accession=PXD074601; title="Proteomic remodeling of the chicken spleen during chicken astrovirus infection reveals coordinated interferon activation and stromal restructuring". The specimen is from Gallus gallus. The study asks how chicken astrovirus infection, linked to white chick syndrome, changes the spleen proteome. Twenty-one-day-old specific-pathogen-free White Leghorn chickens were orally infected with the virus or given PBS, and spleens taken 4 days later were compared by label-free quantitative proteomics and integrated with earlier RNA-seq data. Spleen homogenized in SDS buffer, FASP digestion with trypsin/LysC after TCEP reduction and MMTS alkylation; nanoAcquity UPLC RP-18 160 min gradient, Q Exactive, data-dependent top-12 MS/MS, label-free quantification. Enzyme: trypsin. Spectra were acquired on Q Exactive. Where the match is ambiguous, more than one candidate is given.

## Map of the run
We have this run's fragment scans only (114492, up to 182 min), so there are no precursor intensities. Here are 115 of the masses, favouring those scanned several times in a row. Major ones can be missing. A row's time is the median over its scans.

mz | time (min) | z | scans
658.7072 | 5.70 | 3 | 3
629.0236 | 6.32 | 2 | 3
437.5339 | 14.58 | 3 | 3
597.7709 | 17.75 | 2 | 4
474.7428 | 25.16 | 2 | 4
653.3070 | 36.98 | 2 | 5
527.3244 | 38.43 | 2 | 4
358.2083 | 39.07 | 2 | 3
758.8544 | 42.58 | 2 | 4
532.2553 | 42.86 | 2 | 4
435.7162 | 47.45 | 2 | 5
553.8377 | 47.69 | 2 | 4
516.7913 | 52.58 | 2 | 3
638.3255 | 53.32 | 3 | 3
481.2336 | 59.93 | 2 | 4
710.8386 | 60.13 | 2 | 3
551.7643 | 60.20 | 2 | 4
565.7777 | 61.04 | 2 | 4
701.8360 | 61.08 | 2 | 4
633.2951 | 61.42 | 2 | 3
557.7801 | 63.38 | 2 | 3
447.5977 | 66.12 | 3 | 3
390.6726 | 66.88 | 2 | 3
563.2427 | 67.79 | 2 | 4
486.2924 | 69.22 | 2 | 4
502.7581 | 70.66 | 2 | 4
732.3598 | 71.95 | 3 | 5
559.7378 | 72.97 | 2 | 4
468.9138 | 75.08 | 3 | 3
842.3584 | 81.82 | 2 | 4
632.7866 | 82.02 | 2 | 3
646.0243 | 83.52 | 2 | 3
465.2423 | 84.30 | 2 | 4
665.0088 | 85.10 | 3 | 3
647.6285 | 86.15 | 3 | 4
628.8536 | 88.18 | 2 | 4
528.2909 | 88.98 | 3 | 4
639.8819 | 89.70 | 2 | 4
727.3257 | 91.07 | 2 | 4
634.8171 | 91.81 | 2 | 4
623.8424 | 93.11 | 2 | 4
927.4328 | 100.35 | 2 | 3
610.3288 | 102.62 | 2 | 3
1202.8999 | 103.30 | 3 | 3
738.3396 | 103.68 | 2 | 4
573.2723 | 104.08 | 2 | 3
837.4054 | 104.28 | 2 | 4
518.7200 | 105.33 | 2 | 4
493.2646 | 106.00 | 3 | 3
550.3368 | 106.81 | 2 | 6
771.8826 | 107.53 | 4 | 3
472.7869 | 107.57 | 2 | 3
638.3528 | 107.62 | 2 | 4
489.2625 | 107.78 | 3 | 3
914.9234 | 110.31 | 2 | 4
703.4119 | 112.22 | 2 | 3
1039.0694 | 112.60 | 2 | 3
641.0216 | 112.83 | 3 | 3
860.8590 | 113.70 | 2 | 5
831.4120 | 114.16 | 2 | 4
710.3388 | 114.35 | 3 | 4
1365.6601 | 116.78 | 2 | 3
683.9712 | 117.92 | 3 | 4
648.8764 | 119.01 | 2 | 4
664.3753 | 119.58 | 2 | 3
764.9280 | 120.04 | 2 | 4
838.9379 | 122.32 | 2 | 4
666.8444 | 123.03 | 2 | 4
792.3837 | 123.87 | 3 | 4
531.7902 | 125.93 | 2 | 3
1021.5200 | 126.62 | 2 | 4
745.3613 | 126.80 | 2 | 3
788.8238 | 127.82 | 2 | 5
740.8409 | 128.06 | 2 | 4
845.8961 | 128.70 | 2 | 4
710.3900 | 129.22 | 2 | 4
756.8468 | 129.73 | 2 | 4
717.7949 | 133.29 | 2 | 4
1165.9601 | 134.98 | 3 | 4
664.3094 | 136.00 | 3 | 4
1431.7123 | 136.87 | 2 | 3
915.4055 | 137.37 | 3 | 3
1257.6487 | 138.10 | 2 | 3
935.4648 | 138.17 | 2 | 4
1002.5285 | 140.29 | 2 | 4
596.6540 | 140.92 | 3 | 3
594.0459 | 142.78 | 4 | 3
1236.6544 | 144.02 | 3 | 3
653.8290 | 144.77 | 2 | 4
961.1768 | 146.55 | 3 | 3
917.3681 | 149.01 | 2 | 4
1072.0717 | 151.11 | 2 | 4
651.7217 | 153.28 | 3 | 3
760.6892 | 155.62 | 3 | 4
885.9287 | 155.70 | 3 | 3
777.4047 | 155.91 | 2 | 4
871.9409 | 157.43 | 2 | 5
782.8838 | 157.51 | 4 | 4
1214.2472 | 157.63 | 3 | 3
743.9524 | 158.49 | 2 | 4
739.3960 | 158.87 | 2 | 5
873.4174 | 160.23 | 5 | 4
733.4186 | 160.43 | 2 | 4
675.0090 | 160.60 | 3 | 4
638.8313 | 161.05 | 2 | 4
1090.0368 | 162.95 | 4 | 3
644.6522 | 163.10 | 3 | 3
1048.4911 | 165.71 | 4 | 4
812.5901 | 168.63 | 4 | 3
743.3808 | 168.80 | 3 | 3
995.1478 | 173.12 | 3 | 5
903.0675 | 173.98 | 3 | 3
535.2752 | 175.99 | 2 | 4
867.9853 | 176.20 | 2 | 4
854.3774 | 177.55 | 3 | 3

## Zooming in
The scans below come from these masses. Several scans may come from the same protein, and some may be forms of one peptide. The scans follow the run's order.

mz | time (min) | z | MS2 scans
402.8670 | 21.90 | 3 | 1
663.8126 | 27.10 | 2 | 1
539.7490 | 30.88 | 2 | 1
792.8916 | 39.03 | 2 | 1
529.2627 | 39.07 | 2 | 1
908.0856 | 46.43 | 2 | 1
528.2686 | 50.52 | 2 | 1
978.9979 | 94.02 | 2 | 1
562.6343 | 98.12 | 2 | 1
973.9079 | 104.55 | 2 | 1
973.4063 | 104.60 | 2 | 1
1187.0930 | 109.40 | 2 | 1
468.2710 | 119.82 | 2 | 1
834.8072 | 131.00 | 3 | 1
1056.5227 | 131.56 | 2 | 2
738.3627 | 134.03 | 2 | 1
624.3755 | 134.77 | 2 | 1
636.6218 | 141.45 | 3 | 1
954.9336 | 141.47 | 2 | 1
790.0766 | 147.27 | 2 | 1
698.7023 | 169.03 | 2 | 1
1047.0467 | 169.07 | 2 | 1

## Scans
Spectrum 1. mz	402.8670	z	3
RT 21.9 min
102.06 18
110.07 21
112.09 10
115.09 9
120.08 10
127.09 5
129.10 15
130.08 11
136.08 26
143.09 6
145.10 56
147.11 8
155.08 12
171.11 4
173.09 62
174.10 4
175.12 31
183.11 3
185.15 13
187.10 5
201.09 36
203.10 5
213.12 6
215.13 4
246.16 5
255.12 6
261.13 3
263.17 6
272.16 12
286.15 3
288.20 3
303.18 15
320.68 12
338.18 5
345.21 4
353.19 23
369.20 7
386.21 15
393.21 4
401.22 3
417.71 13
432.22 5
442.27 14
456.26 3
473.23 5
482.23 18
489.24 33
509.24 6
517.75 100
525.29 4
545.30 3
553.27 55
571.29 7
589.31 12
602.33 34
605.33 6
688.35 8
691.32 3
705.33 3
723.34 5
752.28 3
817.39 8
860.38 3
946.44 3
Matches: {"TAAEEYRPNR": 0.99}
Source protein: NADH dehydrogenase [ubiquinone] 1 beta subcomplex subunit 4 (NDUFB4, A0A8V1A181)
Assigned peaks: 102.06 = immonium E; 136.08 = immonium Y; 145.10 = a2; 155.08 = b2-18; 173.09 = b2; 174.10 = b2 iso1; 175.12 = y1; 353.19 = y5^2; 417.71 = y6^2; 473.23 = y7-18^2; 482.23 = y7^2; 509.24 = y8-17^2; 517.75 = y8^2; 525.29 = y4-17; 553.27 = y9^2; 688.35 = y5-17; 817.39 = y6-17; 946.44 = y7-17

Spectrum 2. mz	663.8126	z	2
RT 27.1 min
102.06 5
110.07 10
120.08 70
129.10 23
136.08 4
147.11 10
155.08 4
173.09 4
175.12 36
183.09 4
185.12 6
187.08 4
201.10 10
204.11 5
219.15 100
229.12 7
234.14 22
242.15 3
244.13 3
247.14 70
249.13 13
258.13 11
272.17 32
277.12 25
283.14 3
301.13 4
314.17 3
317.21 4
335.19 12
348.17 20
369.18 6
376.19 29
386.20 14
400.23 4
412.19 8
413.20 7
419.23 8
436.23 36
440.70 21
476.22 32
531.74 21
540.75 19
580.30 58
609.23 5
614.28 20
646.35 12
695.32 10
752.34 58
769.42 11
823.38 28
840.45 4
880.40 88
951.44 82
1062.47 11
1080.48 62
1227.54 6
Matches: {"VFEAGAGDGHNPR": 0.99}
Source protein: Leucine--tRNA ligase, cytoplasmic (LARS, A0A8V0Z3U7)
Assigned peaks: 102.06 = immonium E; 110.07 = immonium H; 120.08 = immonium F; 175.12 = y1; 219.15 = a2; 247.14 = b2; 376.19 = b3; 412.19 = y8^2; 440.70 = y9^2; 476.22 = y10^2; 531.74 = y11-18^2; 540.75 = y11^2; 580.30 = y5; 614.28 = y12^2; 695.32 = y6; 752.34 = y7; 823.38 = y8; 880.40 = y9; 951.44 = y10; 1062.47 = y11-18; 1080.48 = y11

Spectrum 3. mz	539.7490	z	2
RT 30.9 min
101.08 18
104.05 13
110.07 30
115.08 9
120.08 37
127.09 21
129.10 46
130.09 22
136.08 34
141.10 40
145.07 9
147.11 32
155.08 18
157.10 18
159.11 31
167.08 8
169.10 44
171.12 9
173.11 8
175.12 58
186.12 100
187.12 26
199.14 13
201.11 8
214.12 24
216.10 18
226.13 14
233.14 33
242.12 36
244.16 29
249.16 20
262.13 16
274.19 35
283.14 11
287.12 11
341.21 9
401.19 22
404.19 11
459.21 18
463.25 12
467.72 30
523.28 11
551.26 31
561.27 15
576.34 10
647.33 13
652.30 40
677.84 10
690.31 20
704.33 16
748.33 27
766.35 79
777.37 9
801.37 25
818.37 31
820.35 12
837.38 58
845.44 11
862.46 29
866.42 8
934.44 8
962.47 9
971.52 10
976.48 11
Matches: {"SGPANTFNDR": 0.99}
Source protein: Leucine--tRNA ligase, cytoplasmic (LARS, A0A8V0Z3U7)
Assigned peaks: 120.08 = immonium F; 175.12 = y1; 214.12 = a3; 242.12 = b3; 283.14 = int(PAN); 404.19 = y3; 459.21 = y8-17^2; 467.72 = y8^2; 551.26 = y4; 652.30 = y5; 766.35 = y6; 820.35 = y7-17; 837.38 = y7; 934.44 = y8

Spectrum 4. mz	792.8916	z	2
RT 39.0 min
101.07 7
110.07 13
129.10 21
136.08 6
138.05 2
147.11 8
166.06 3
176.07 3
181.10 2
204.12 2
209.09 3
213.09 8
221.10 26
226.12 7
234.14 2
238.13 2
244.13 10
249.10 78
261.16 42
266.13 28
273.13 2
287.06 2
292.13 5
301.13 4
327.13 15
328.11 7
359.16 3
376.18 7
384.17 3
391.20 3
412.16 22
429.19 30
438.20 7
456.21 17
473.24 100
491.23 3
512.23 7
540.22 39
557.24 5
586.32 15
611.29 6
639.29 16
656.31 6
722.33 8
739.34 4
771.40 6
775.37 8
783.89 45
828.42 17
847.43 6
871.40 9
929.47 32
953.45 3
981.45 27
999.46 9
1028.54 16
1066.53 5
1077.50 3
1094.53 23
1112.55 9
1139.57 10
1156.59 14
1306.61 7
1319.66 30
Matches: {"QHYQVTGGQLPDNK": 0.99}
Source protein: Leucine--tRNA ligase, cytoplasmic (LARS, A0A8V0Z3U7)
Assigned peaks: 110.07 = immonium H; 129.10 = y1-18; 136.08 = immonium Y; 147.11 = y1; 213.09 = int(PD); 238.13 = a2; 244.13 = y2-17; 249.10 = b2-17; 261.16 = y2; 266.13 = b2; 273.13 = int(HY-28); 292.13 = int(YQ); 301.13 = int(HY); 359.16 = y3-17; 376.18 = y3; 391.20 = int(YQV); 412.16 = b3-17; 429.19 = b3; 456.21 = y4-17; 473.24 = y4; 491.23 = b9-18^2; 540.22 = b4-17; 557.24 = b4; 586.32 = y5; 639.29 = b5-17; 656.31 = b5; 739.34 = b6-18; 771.40 = y7; 783.89 = prec-18^2; 828.42 = y8; 871.40 = b8; 929.47 = y9; 981.45 = b9-18; 999.46 = b9; 1028.54 = y10; 1094.53 = b10-18; 1112.55 = b10; 1139.57 = y11-17; 1156.59 = y11; 1306.61 = b12-18; 1319.66 = y12

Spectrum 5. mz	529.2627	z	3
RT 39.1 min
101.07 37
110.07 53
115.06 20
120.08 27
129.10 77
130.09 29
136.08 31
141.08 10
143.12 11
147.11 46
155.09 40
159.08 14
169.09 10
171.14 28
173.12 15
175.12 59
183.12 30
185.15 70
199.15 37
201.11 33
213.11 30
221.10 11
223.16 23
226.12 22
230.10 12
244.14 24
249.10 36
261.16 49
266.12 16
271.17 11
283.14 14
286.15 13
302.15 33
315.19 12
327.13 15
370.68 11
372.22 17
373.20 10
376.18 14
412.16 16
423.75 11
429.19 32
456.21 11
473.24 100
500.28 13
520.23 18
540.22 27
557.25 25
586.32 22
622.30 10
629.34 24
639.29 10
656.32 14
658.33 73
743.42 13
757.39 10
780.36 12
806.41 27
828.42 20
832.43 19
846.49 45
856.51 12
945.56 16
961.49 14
Matches: {"QHYQVTGGQLPDNK selected as M+1": 0.99}
Source protein: Leucine--tRNA ligase, cytoplasmic (LARS, A0A8V0Z3U7)
Assigned peaks: 110.07 = immonium H; 130.09 = y1-17; 136.08 = immonium Y; 147.11 = y1; 249.10 = b2-17; 261.16 = y2; 266.12 = b2; 327.13 = int(PDN); 370.68 = b6-17^2; 376.18 = y3; 412.16 = b3-17; 429.19 = b3; 456.21 = y4-17; 473.24 = y4; 540.22 = b4-17; 557.25 = b4; 586.32 = y5; 639.29 = b5-17; 656.32 = b5; 828.42 = y8

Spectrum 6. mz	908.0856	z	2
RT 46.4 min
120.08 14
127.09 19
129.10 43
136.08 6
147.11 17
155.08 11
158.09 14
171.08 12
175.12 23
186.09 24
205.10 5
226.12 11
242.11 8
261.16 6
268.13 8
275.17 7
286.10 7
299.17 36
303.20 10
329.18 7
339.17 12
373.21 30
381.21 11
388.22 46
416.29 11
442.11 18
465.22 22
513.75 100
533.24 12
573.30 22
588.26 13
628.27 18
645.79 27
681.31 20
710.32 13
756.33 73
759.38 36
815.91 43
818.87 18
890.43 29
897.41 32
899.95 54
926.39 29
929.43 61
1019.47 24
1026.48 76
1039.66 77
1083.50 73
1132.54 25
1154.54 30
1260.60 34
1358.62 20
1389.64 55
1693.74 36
Matches: no peptide assigned
Part of the spectrum fits: NALKEQLEEEEEAKR (2+), giving 175.12 = y1; 186.09 = b2; 299.17 = b3; 890.43 = y7; 1019.47 = y8; 1132.54 = y9; 1260.60 = y10; 1389.64 = y11

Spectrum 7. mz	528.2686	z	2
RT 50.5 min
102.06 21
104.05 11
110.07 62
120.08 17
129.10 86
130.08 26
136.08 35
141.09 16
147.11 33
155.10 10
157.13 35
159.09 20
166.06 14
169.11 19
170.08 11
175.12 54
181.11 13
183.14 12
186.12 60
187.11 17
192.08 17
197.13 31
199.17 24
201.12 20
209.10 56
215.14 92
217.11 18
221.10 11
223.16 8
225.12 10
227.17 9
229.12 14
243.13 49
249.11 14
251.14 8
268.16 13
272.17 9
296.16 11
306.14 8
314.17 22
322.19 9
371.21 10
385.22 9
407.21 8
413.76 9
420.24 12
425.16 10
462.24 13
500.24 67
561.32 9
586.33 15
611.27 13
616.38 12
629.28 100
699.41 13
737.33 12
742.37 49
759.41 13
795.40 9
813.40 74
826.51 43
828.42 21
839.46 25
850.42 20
Matches: {"ELAIEGMHR": 0.99}
Source protein: Leucine--tRNA ligase, cytoplasmic (LARS, A0A8V0Z3U7)
Assigned peaks: 102.06 = a1; 104.05 = immonium M; 110.07 = immonium H; 175.12 = y1; 215.14 = a2; 225.12 = b2-18; 243.13 = b2; 296.16 = b3-18; 306.14 = y5-18^2; 314.17 = b3; 407.21 = y7^2; 500.24 = y4; 611.27 = y5-18; 629.28 = y5; 742.37 = y6; 795.40 = y7-18; 813.40 = y7

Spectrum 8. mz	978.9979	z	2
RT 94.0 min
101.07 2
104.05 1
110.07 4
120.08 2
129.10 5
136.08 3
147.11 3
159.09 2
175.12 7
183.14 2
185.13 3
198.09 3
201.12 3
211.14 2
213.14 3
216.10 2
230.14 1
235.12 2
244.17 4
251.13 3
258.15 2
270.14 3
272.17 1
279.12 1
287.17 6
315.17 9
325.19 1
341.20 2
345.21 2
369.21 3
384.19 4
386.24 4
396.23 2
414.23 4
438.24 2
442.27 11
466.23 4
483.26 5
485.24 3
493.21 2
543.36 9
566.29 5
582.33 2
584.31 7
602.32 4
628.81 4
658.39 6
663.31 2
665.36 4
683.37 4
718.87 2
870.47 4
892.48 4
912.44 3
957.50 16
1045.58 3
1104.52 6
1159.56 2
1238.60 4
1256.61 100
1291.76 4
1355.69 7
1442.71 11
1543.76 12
Matches: {"GTGVVTSVPSDSPDDIAALR": 0.99}
Source protein: Leucine--tRNA ligase, cytoplasmic (LARS, A0A8V0Z3U7)
Assigned peaks: 175.12 = y1; 185.13 = int(IA); 198.09 = b3-18; 201.12 = int(VT); 216.10 = b3; 258.15 = int(TGV); 315.17 = b4; 386.24 = a5; 396.23 = b5-18; 414.23 = b5; 543.36 = y5; 584.31 = b7-18; 602.32 = b7; 628.81 = y12^2; 658.39 = y6; 683.37 = b8-18; 870.47 = y8; 957.50 = y9; 1159.56 = y11; 1238.60 = y12-18; 1256.61 = y12; 1355.69 = y13; 1442.71 = y14; 1543.76 = y15

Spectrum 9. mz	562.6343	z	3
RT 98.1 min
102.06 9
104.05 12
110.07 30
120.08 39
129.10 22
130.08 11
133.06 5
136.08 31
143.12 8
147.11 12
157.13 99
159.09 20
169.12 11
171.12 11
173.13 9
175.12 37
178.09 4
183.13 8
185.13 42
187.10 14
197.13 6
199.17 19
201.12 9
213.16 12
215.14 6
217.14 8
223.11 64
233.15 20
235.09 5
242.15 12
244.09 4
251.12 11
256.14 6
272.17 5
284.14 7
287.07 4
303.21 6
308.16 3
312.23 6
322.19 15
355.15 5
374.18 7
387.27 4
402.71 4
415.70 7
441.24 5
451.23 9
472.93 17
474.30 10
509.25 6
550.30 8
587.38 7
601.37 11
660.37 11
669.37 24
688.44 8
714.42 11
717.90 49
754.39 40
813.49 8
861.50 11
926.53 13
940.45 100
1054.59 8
Matches: {"SYPPWQHTTLSVLR selected as M+1": 0.99}
Source protein: Leucine--tRNA ligase, cytoplasmic (LARS, A0A8V0Z3U7)
Assigned peaks: 110.07 = immonium H; 136.08 = immonium Y; 175.12 = y1; 223.11 = a2; 387.27 = y3; 474.30 = y4; 509.25 = int(PPWQ); 587.38 = y5; 660.37 = y11-18^2; 669.37 = y11^2; 688.44 = y6; 717.90 = y12^2; 926.53 = y8; 1054.59 = y9

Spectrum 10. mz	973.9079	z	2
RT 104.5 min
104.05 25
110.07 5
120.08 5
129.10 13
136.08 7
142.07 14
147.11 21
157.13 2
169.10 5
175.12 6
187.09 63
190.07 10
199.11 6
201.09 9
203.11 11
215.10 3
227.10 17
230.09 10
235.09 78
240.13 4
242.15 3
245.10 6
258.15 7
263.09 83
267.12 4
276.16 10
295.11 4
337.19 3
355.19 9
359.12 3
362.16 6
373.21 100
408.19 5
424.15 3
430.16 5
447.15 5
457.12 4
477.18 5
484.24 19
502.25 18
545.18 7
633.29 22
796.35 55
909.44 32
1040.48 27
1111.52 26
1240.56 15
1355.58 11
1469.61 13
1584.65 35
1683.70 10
Matches: {"MMVDNDEAMIYMEPEK selected as M+1": 0.99}
Source protein: Leucine--tRNA ligase, cytoplasmic (LARS, A0A8V0Z3U7)
Assigned peaks: 104.05 = immonium M; 129.10 = y1-18; 136.08 = immonium Y; 147.11 = y1; 199.11 = int(EP-28); 201.09 = int(EA); 215.10 = int(VD); 227.10 = int(EP); 235.09 = a2; 258.15 = y2-18; 263.09 = b2; 267.12 = int(YM-28); 276.16 = y2; 295.11 = int(YM); 355.19 = y3-18; 359.12 = int(NDE); 362.16 = b3; 373.21 = y3; 408.19 = int(MIY); 424.15 = int(YME); 430.16 = int(NDEA); 447.15 = int(DEAM); 477.18 = b4; 484.24 = y4-18; 502.25 = y4; 633.29 = y5; 796.35 = y6; 909.44 = y7; 1040.48 = y8; 1111.52 = y9; 1240.56 = y10; 1355.58 = y11; 1469.61 = y12; 1584.65 = y13; 1683.70 = y14

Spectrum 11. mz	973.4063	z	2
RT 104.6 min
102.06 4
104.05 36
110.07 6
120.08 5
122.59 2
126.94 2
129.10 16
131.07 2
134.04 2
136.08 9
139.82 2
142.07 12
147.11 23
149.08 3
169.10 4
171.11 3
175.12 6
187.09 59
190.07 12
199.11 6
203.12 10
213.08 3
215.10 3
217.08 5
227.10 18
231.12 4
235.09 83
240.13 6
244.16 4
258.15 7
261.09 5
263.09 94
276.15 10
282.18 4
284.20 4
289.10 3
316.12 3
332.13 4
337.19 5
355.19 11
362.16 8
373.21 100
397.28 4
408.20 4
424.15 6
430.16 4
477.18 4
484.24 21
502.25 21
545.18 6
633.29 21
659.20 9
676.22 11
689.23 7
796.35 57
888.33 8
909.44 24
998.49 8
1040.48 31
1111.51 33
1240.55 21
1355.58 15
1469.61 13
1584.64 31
Matches: {"MMVDNDEAMIYMEPEK": 0.99}
Source protein: Leucine--tRNA ligase, cytoplasmic (LARS, A0A8V0Z3U7)
Assigned peaks: 102.06 = immonium E; 104.05 = immonium M; 129.10 = y1-18; 136.08 = immonium Y; 199.11 = int(EP-28); 215.10 = int(VD); 227.10 = int(EP); 235.09 = a2; 258.15 = y2-18; 261.09 = int(ME); 263.09 = b2; 276.15 = y2; 316.12 = int(DEA); 332.13 = int(EAM); 355.19 = y3-18; 362.16 = b3; 373.21 = y3; 408.20 = int(MIY); 424.15 = int(YME); 430.16 = int(NDEA); 477.18 = b4; 484.24 = y4-18; 502.25 = y4; 633.29 = y5; 689.23 = b6-17; 796.35 = y6; 888.33 = b8-18; 909.44 = y7; 1040.48 = y8; 1111.51 = y9; 1240.55 = y10; 1355.58 = y11; 1469.61 = y12; 1584.64 = y13

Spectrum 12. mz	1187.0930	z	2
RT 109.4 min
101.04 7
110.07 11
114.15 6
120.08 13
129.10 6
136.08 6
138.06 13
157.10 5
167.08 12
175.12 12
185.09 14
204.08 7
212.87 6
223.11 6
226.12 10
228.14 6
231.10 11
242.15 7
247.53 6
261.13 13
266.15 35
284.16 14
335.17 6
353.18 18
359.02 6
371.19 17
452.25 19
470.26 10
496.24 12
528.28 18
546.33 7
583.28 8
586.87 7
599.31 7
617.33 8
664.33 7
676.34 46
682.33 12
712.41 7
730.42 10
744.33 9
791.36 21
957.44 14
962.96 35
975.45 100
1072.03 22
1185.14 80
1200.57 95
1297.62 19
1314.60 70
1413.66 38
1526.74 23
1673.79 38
Matches: {"TEPSVSVFLVNPQPSN(deam)GHFSTK": 0.90}
Source protein: Leucine--tRNA ligase, cytoplasmic (LARS, A0A8V0Z3U7)
Assigned peaks: 110.07 = immonium H; 120.08 = immonium F; 129.10 = y1-18; 157.10 = int(PS-28); 167.08 = int(PS-18); 185.09 = int(PS); 226.12 = int(PQ); 231.10 = b2; 266.15 = int(PSV-18); 284.16 = int(PSV); 371.19 = int(PSVS); 470.26 = int(PSVSV); 496.24 = b5-18; 583.28 = b6-18; 617.33 = int(PSVSVF); 676.34 = y6; 682.33 = b7-18; 791.36 = y7; 957.44 = y9-18; 975.45 = y9; 1072.03 = y20^2; 1200.57 = y11; 1314.60 = y12; 1413.66 = y13; 1526.74 = y14; 1673.79 = y15

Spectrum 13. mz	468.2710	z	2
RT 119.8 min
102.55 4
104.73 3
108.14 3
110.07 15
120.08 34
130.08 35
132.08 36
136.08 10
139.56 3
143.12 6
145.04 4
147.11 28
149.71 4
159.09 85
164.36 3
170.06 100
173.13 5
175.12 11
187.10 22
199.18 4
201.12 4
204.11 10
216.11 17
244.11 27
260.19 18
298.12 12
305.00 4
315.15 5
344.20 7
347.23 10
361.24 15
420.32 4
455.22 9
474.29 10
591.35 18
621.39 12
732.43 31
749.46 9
Matches: {"WQFLTLK": 0.99}
Source protein: Leucine--tRNA ligase, cytoplasmic (LARS, A0A8V0Z3U7)
Assigned peaks: 120.08 = immonium F; 147.11 = y1; 159.09 = immonium W; 260.19 = y2; 298.12 = b2-17; 315.15 = b2; 361.24 = y3; 621.39 = y5; 732.43 = y6-17; 749.46 = y6

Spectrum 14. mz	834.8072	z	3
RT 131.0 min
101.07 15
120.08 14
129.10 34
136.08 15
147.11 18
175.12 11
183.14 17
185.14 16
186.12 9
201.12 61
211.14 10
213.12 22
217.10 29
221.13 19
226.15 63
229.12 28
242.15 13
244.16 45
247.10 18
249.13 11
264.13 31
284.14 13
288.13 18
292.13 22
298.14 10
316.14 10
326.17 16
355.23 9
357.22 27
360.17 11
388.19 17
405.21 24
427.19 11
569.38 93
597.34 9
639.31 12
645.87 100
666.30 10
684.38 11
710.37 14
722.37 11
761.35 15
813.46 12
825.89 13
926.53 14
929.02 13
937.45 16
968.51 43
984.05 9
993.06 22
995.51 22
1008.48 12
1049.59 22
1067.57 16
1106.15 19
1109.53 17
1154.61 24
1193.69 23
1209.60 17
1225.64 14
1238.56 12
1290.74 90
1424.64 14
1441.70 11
Matches: {"QYLLQLNNPKPPAVIEDPALLR": 0.90}
Source protein: NADH dehydrogenase [ubiquinone] 1 beta subcomplex subunit 4 (NDUFB4, A0A8V1A181)
Assigned peaks: 101.07 = a1; 136.08 = immonium Y; 175.12 = y1; 242.15 = int(LQ); 264.13 = a2; 292.13 = b2; 355.23 = int(LLQ); 388.19 = b3-17; 405.21 = b3; 569.38 = y5; 597.34 = y11^2; 645.87 = y12^2; 926.53 = y8; 993.06 = y18^2; 1106.15 = y20^2; 1193.69 = y11; 1290.74 = y12
Probable second peptide in the scan: DISEASVFDSYVLPK (2+), giving 968.51 = y8; 1067.57 = y9; 1154.61 = y10; 1225.64 = y11

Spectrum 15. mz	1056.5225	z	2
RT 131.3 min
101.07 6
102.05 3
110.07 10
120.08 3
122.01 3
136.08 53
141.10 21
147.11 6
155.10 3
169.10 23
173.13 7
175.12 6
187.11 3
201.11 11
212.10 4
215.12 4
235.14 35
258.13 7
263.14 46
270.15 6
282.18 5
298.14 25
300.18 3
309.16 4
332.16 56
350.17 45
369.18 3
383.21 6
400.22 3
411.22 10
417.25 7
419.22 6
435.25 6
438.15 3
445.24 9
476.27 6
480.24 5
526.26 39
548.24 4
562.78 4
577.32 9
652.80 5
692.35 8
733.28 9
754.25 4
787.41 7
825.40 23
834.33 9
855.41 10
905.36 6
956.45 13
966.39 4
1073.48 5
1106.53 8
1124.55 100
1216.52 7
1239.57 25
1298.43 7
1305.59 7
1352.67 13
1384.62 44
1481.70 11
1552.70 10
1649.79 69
Matches: {"YVSLPAELDPATYDTSLEK": 0.99}
Source protein: NADH dehydrogenase [ubiquinone] 1 beta subcomplex subunit 4 (NDUFB4, A0A8V1A181)
Assigned peaks: 136.08 = immonium Y; 141.10 = int(PA-28); 147.11 = y1; 169.10 = int(PA); 187.11 = int(VS); 235.14 = a2; 263.14 = b2; 282.18 = int(LPA); 332.16 = b3-18; 350.17 = b3; 411.22 = int(LPAE); 445.24 = b4-18; 476.27 = y4; 548.24 = int(PATYD); 562.78 = y10^2; 577.32 = y5; 692.35 = y6; 825.40 = y15^2; 855.41 = y7; 956.45 = y8; 1106.53 = y10-18; 1124.55 = y10; 1239.57 = y11; 1352.67 = y12; 1481.70 = y13; 1649.79 = y15

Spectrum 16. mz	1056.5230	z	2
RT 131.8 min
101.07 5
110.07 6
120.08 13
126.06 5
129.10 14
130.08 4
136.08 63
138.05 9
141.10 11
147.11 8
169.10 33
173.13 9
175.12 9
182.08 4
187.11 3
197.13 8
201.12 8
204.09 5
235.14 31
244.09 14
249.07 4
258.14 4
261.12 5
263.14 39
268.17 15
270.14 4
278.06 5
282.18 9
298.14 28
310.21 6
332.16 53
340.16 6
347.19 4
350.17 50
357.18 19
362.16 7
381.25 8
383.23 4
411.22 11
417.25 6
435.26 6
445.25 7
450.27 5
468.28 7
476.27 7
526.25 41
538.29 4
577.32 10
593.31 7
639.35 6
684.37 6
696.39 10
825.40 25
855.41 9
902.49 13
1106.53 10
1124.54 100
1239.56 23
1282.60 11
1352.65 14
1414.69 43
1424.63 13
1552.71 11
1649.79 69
The same precursor as scan 15. Recurring here: scan 15's y4, y5, y7, y10, y11, y12, y15 and y15^2.
Matches: {"YVSLPAELDPATYDTSLEK": 0.99}
Source protein: NADH dehydrogenase [ubiquinone] 1 beta subcomplex subunit 4 (NDUFB4, A0A8V1A181)
Assigned peaks: 136.08 = immonium Y; 147.11 = y1; 173.13 = int(SL-28); 187.11 = int(VS); 201.12 = int(SL); 235.14 = a2; 258.14 = y2-18; 263.14 = b2; 270.14 = int(PAT); 282.18 = int(LPA); 298.14 = int(PAE); 332.16 = b3-18; 350.17 = b3; 411.22 = int(LPAE); 445.25 = b4-18; 476.27 = y4; 526.25 = int(PAELD); 577.32 = y5; 825.40 = y15^2; 855.41 = y7; 1106.53 = y10-18; 1124.54 = y10; 1239.56 = y11; 1352.65 = y12; 1649.79 = y15

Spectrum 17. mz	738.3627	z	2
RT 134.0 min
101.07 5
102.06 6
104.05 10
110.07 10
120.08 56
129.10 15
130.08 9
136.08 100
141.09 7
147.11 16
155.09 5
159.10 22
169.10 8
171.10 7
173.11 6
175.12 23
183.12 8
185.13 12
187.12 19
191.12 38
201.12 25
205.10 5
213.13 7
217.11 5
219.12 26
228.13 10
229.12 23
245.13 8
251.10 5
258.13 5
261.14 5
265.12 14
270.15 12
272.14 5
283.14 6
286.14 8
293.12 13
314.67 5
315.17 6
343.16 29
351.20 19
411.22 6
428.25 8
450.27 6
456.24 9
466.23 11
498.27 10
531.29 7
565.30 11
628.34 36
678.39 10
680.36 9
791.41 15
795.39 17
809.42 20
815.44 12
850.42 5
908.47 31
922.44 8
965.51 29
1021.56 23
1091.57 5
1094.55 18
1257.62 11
Matches: {"AFYEGVMLVDGFK": 0.99}
Source protein: Leucine--tRNA ligase, cytoplasmic (LARS, A0A8V0Z3U7)
Assigned peaks: 102.06 = immonium E; 104.05 = immonium M; 120.08 = immonium F; 129.10 = y1-18; 136.08 = immonium Y; 147.11 = y1; 191.12 = a2; 205.10 = int(GF); 245.13 = int(ML); 286.14 = int(EGV); 466.23 = y4; 565.30 = y5; 791.41 = y7-18; 809.42 = y7; 965.51 = y9; 1094.55 = y10; 1257.62 = y11

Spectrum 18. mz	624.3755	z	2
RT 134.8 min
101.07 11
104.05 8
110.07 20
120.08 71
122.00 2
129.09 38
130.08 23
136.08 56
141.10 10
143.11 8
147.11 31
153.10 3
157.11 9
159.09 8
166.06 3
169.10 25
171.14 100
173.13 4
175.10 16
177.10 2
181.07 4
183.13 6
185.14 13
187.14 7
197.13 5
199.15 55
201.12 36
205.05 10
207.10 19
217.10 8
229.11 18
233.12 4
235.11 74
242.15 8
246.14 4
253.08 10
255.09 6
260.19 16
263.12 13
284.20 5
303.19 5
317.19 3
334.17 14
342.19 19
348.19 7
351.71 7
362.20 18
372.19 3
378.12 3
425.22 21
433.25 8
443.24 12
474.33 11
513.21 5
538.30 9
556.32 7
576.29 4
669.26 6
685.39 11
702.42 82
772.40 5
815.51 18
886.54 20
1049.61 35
Matches: {"VVYALPMLTIK": 0.99}
Source protein: Leucine--tRNA ligase, cytoplasmic (LARS, A0A8V0Z3U7)
Assigned peaks: 104.05 = immonium M; 136.08 = immonium Y; 147.11 = y1; 199.15 = b2; 303.19 = y5^2; 342.19 = int(LPM); 348.19 = int(YAL); 351.71 = y6^2; 362.20 = b3; 433.25 = b4; 443.24 = int(PMLT); 474.33 = y4; 556.32 = int(PMLTI); 685.39 = y6-17; 702.42 = y6; 815.51 = y7; 886.54 = y8; 1049.61 = y9

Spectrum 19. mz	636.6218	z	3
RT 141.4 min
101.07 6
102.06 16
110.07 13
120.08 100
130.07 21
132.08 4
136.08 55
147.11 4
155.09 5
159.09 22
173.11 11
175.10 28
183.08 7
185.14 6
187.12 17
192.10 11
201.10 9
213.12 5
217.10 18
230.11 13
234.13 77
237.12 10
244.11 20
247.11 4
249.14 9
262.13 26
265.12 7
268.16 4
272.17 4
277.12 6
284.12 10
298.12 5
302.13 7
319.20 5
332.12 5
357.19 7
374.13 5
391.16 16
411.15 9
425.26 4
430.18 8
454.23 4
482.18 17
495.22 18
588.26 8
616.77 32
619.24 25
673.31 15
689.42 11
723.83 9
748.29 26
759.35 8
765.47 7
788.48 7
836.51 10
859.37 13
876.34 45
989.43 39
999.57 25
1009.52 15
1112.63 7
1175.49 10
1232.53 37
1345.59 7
Matches: {"NFEATLGWLQEHAC(mmts)SR": 0.99}
Source protein: Leucine--tRNA ligase, cytoplasmic (LARS, A0A8V0Z3U7)
Assigned peaks: 101.07 = immonium Q; 102.06 = immonium E; 110.07 = immonium H; 120.08 = immonium F; 159.09 = immonium W; 244.11 = b2-18; 277.12 = int(FE); 284.12 = int(EAT-18); 302.13 = int(EAT); 357.19 = int(LGW); 374.13 = b3-17; 391.16 = b3; 411.15 = y3; 482.18 = y4; 495.22 = y8^2; 588.26 = y9^2; 616.77 = y10^2; 619.24 = y5; 673.31 = y11^2; 723.83 = y12^2; 748.29 = y6; 759.35 = y13^2; 876.34 = y7; 989.43 = y8; 1175.49 = y9; 1232.53 = y10

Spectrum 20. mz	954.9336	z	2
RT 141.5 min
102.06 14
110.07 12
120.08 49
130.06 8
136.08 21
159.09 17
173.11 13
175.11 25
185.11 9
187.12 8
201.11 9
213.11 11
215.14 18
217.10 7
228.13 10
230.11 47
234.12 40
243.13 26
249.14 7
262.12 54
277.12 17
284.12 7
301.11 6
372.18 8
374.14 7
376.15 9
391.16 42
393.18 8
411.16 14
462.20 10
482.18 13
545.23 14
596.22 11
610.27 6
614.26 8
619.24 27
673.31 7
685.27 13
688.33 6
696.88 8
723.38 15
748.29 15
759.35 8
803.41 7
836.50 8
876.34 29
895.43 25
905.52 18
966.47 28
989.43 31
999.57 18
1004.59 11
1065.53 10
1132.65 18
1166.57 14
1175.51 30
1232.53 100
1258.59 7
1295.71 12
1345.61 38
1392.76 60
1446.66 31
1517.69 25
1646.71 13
Matches: {"NFEATLGWLQEHAC(mmts)SR selected as M+1": 0.99}
Source protein: Leucine--tRNA ligase, cytoplasmic (LARS, A0A8V0Z3U7)
Assigned peaks: 102.06 = immonium E; 110.07 = immonium H; 120.08 = immonium F; 159.09 = immonium W; 215.14 = int(TL); 234.12 = a2; 262.12 = b2; 277.12 = int(FE); 374.14 = b3-17; 391.16 = b3; 462.20 = b4; 482.18 = y4; 545.23 = b5-18; 619.24 = y5; 673.31 = y11^2; 748.29 = y6; 759.35 = y13^2; 876.34 = y7; 989.43 = y8; 1175.51 = y9; 1232.53 = y10; 1345.61 = y11; 1446.66 = y12; 1517.69 = y13; 1646.71 = b14

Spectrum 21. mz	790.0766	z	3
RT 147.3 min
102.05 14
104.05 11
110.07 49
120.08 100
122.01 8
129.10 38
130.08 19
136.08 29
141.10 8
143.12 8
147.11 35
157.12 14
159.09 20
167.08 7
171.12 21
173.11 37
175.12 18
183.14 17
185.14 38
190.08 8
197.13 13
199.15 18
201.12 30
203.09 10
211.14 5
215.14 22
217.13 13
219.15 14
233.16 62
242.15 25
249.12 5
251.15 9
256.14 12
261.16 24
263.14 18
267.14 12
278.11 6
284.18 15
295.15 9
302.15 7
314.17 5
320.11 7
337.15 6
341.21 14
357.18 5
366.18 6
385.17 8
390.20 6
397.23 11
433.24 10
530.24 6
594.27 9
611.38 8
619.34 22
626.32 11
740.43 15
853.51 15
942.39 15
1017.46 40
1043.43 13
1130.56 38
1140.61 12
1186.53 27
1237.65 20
Matches: {"FVELHFDELPSAELETILHK selected as M+1": 0.90}
Source protein: Midasin (MDN1, A0A8V0XG49)
Assigned peaks: 102.05 = immonium E; 110.07 = immonium H; 120.08 = immonium F; 147.11 = y1; 219.15 = a2; 314.17 = int(AEL); 385.17 = int(PSAE); 611.38 = y5; 619.34 = y11^2; 626.32 = b5; 740.43 = y6; 853.51 = y7; 1017.46 = b8; 1130.56 = b9; 1140.61 = y10

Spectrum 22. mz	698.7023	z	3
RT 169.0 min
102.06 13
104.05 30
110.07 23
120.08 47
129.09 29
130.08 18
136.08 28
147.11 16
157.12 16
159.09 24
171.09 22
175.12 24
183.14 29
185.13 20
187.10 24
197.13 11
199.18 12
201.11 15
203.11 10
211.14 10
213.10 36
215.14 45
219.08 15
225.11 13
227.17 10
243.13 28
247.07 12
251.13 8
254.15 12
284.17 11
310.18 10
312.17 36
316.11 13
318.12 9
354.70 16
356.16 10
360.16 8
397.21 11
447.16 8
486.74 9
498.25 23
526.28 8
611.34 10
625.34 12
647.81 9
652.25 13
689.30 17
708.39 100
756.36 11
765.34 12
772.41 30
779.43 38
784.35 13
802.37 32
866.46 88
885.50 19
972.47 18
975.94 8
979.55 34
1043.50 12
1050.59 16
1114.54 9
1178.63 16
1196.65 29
Matches: {"ELMGEEILGAALSAPLTSYK selected as M+1": 0.99}
Source protein: Leucine--tRNA ligase, cytoplasmic (LARS, A0A8V0Z3U7)
Assigned peaks: 102.06 = a1; 104.05 = immonium M; 136.08 = immonium Y; 147.11 = y1; 211.14 = int(PL); 215.14 = a2; 243.13 = b2; 310.18 = y2; 354.70 = y6^2; 356.16 = b3-18; 397.21 = y3; 447.16 = int(MGEE); 498.25 = y4; 611.34 = y5; 708.39 = y6; 779.43 = y7; 784.35 = b7-18; 802.37 = b7; 866.46 = y8; 972.47 = b9; 979.55 = y9; 1043.50 = b10; 1050.59 = y10; 1114.54 = b11; 1178.63 = y12

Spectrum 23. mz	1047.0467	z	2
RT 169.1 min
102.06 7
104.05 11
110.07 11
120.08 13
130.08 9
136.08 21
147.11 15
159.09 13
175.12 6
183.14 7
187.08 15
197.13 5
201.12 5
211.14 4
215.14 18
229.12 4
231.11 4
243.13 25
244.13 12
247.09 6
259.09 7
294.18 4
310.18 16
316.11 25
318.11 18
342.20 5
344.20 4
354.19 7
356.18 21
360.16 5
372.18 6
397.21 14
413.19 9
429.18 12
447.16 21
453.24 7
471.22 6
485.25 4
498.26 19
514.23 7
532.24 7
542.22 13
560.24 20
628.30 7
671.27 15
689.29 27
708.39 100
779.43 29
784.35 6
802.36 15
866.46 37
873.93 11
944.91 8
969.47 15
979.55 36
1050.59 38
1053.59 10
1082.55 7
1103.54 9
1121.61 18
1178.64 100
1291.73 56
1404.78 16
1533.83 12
Matches: {"ELMGEEILGAALSAPLTSYK": 0.99}
Source protein: Leucine--tRNA ligase, cytoplasmic (LARS, A0A8V0Z3U7)
Assigned peaks: 102.06 = a1; 104.05 = immonium M; 136.08 = immonium Y; 147.11 = y1; 201.12 = int(LS); 211.14 = int(PL); 215.14 = a2; 243.13 = b2; 259.09 = int(EE); 310.18 = y2; 316.11 = int(GEE); 318.11 = int(MGE); 372.18 = int(EEI); 397.21 = y3; 413.19 = b4-18; 447.16 = int(MGEE); 498.26 = y4; 532.24 = a5; 560.24 = b5; 671.27 = b6-18; 689.29 = b6; 708.39 = y6; 779.43 = y7; 784.35 = b7-18; 802.36 = b7; 866.46 = y8; 979.55 = y9; 1050.59 = y10; 1121.61 = y11; 1178.64 = y12; 1291.73 = y13

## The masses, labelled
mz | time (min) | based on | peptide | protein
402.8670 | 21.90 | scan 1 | TAAEEYRPNR | NDUFB4
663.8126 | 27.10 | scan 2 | VFEAGAGDGHNPR | LARS
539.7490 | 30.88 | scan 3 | SGPANTFNDR | LARS
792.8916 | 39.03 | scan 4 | QHYQVTGGQLPDNK | LARS
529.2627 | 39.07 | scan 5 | QHYQVTGGQLPDNK selected as M+1 | LARS
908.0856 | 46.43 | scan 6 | not assigned | -
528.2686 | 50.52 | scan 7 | ELAIEGMHR | LARS
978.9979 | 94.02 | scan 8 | GTGVVTSVPSDSPDDIAALR | LARS
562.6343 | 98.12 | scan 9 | SYPPWQHTTLSVLR selected as M+1 | LARS
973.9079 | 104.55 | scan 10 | MMVDNDEAMIYMEPEK selected as M+1 | LARS
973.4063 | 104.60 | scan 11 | MMVDNDEAMIYMEPEK | LARS
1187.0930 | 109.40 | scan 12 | TEPSVSVFLVNPQPSN(deam)GHFSTK | LARS
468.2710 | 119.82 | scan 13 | WQFLTLK | LARS
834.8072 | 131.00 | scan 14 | QYLLQLNNPKPPAVIEDPALLR | NDUFB4
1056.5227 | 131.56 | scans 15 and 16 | YVSLPAELDPATYDTSLEK | NDUFB4
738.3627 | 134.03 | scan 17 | AFYEGVMLVDGFK | LARS
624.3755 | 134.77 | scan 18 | VVYALPMLTIK | LARS
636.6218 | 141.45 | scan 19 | NFEATLGWLQEHAC(mmts)SR | LARS
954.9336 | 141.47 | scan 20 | NFEATLGWLQEHAC(mmts)SR selected as M+1 | LARS
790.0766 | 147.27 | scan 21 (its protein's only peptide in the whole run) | FVELHFDELPSAELETILHK selected as M+1 | MDN1 (rests on one peptide)
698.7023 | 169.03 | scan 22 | ELMGEEILGAALSAPLTSYK selected as M+1 | LARS
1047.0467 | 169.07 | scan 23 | ELMGEEILGAALSAPLTSYK | LARS

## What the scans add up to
- Scans 1, 14, 15 and 16: 3 peptides of NADH dehydrogenase [ubiquinone] 1 beta subcomplex subunit 4 (NDUFB4, A0A8V1A181). These scans cover residues 8-36 and 53-74 of its 166 residues.
- Scans 2, 3, 4, 5, 7, 8, 9, 10, 11, 12, 13, 17, 18, 19, 20, 22 and 23: 13 peptides of Leucine--tRNA ligase, cytoplasmic (LARS, A0A8V0Z3U7). These scans cover residues 70-82, 262-268, 393-423, 427-446, 513-525, 539-554, 602-617, 828-837, 879-887, 985-1012 and 1105-1126 of its 1218 residues.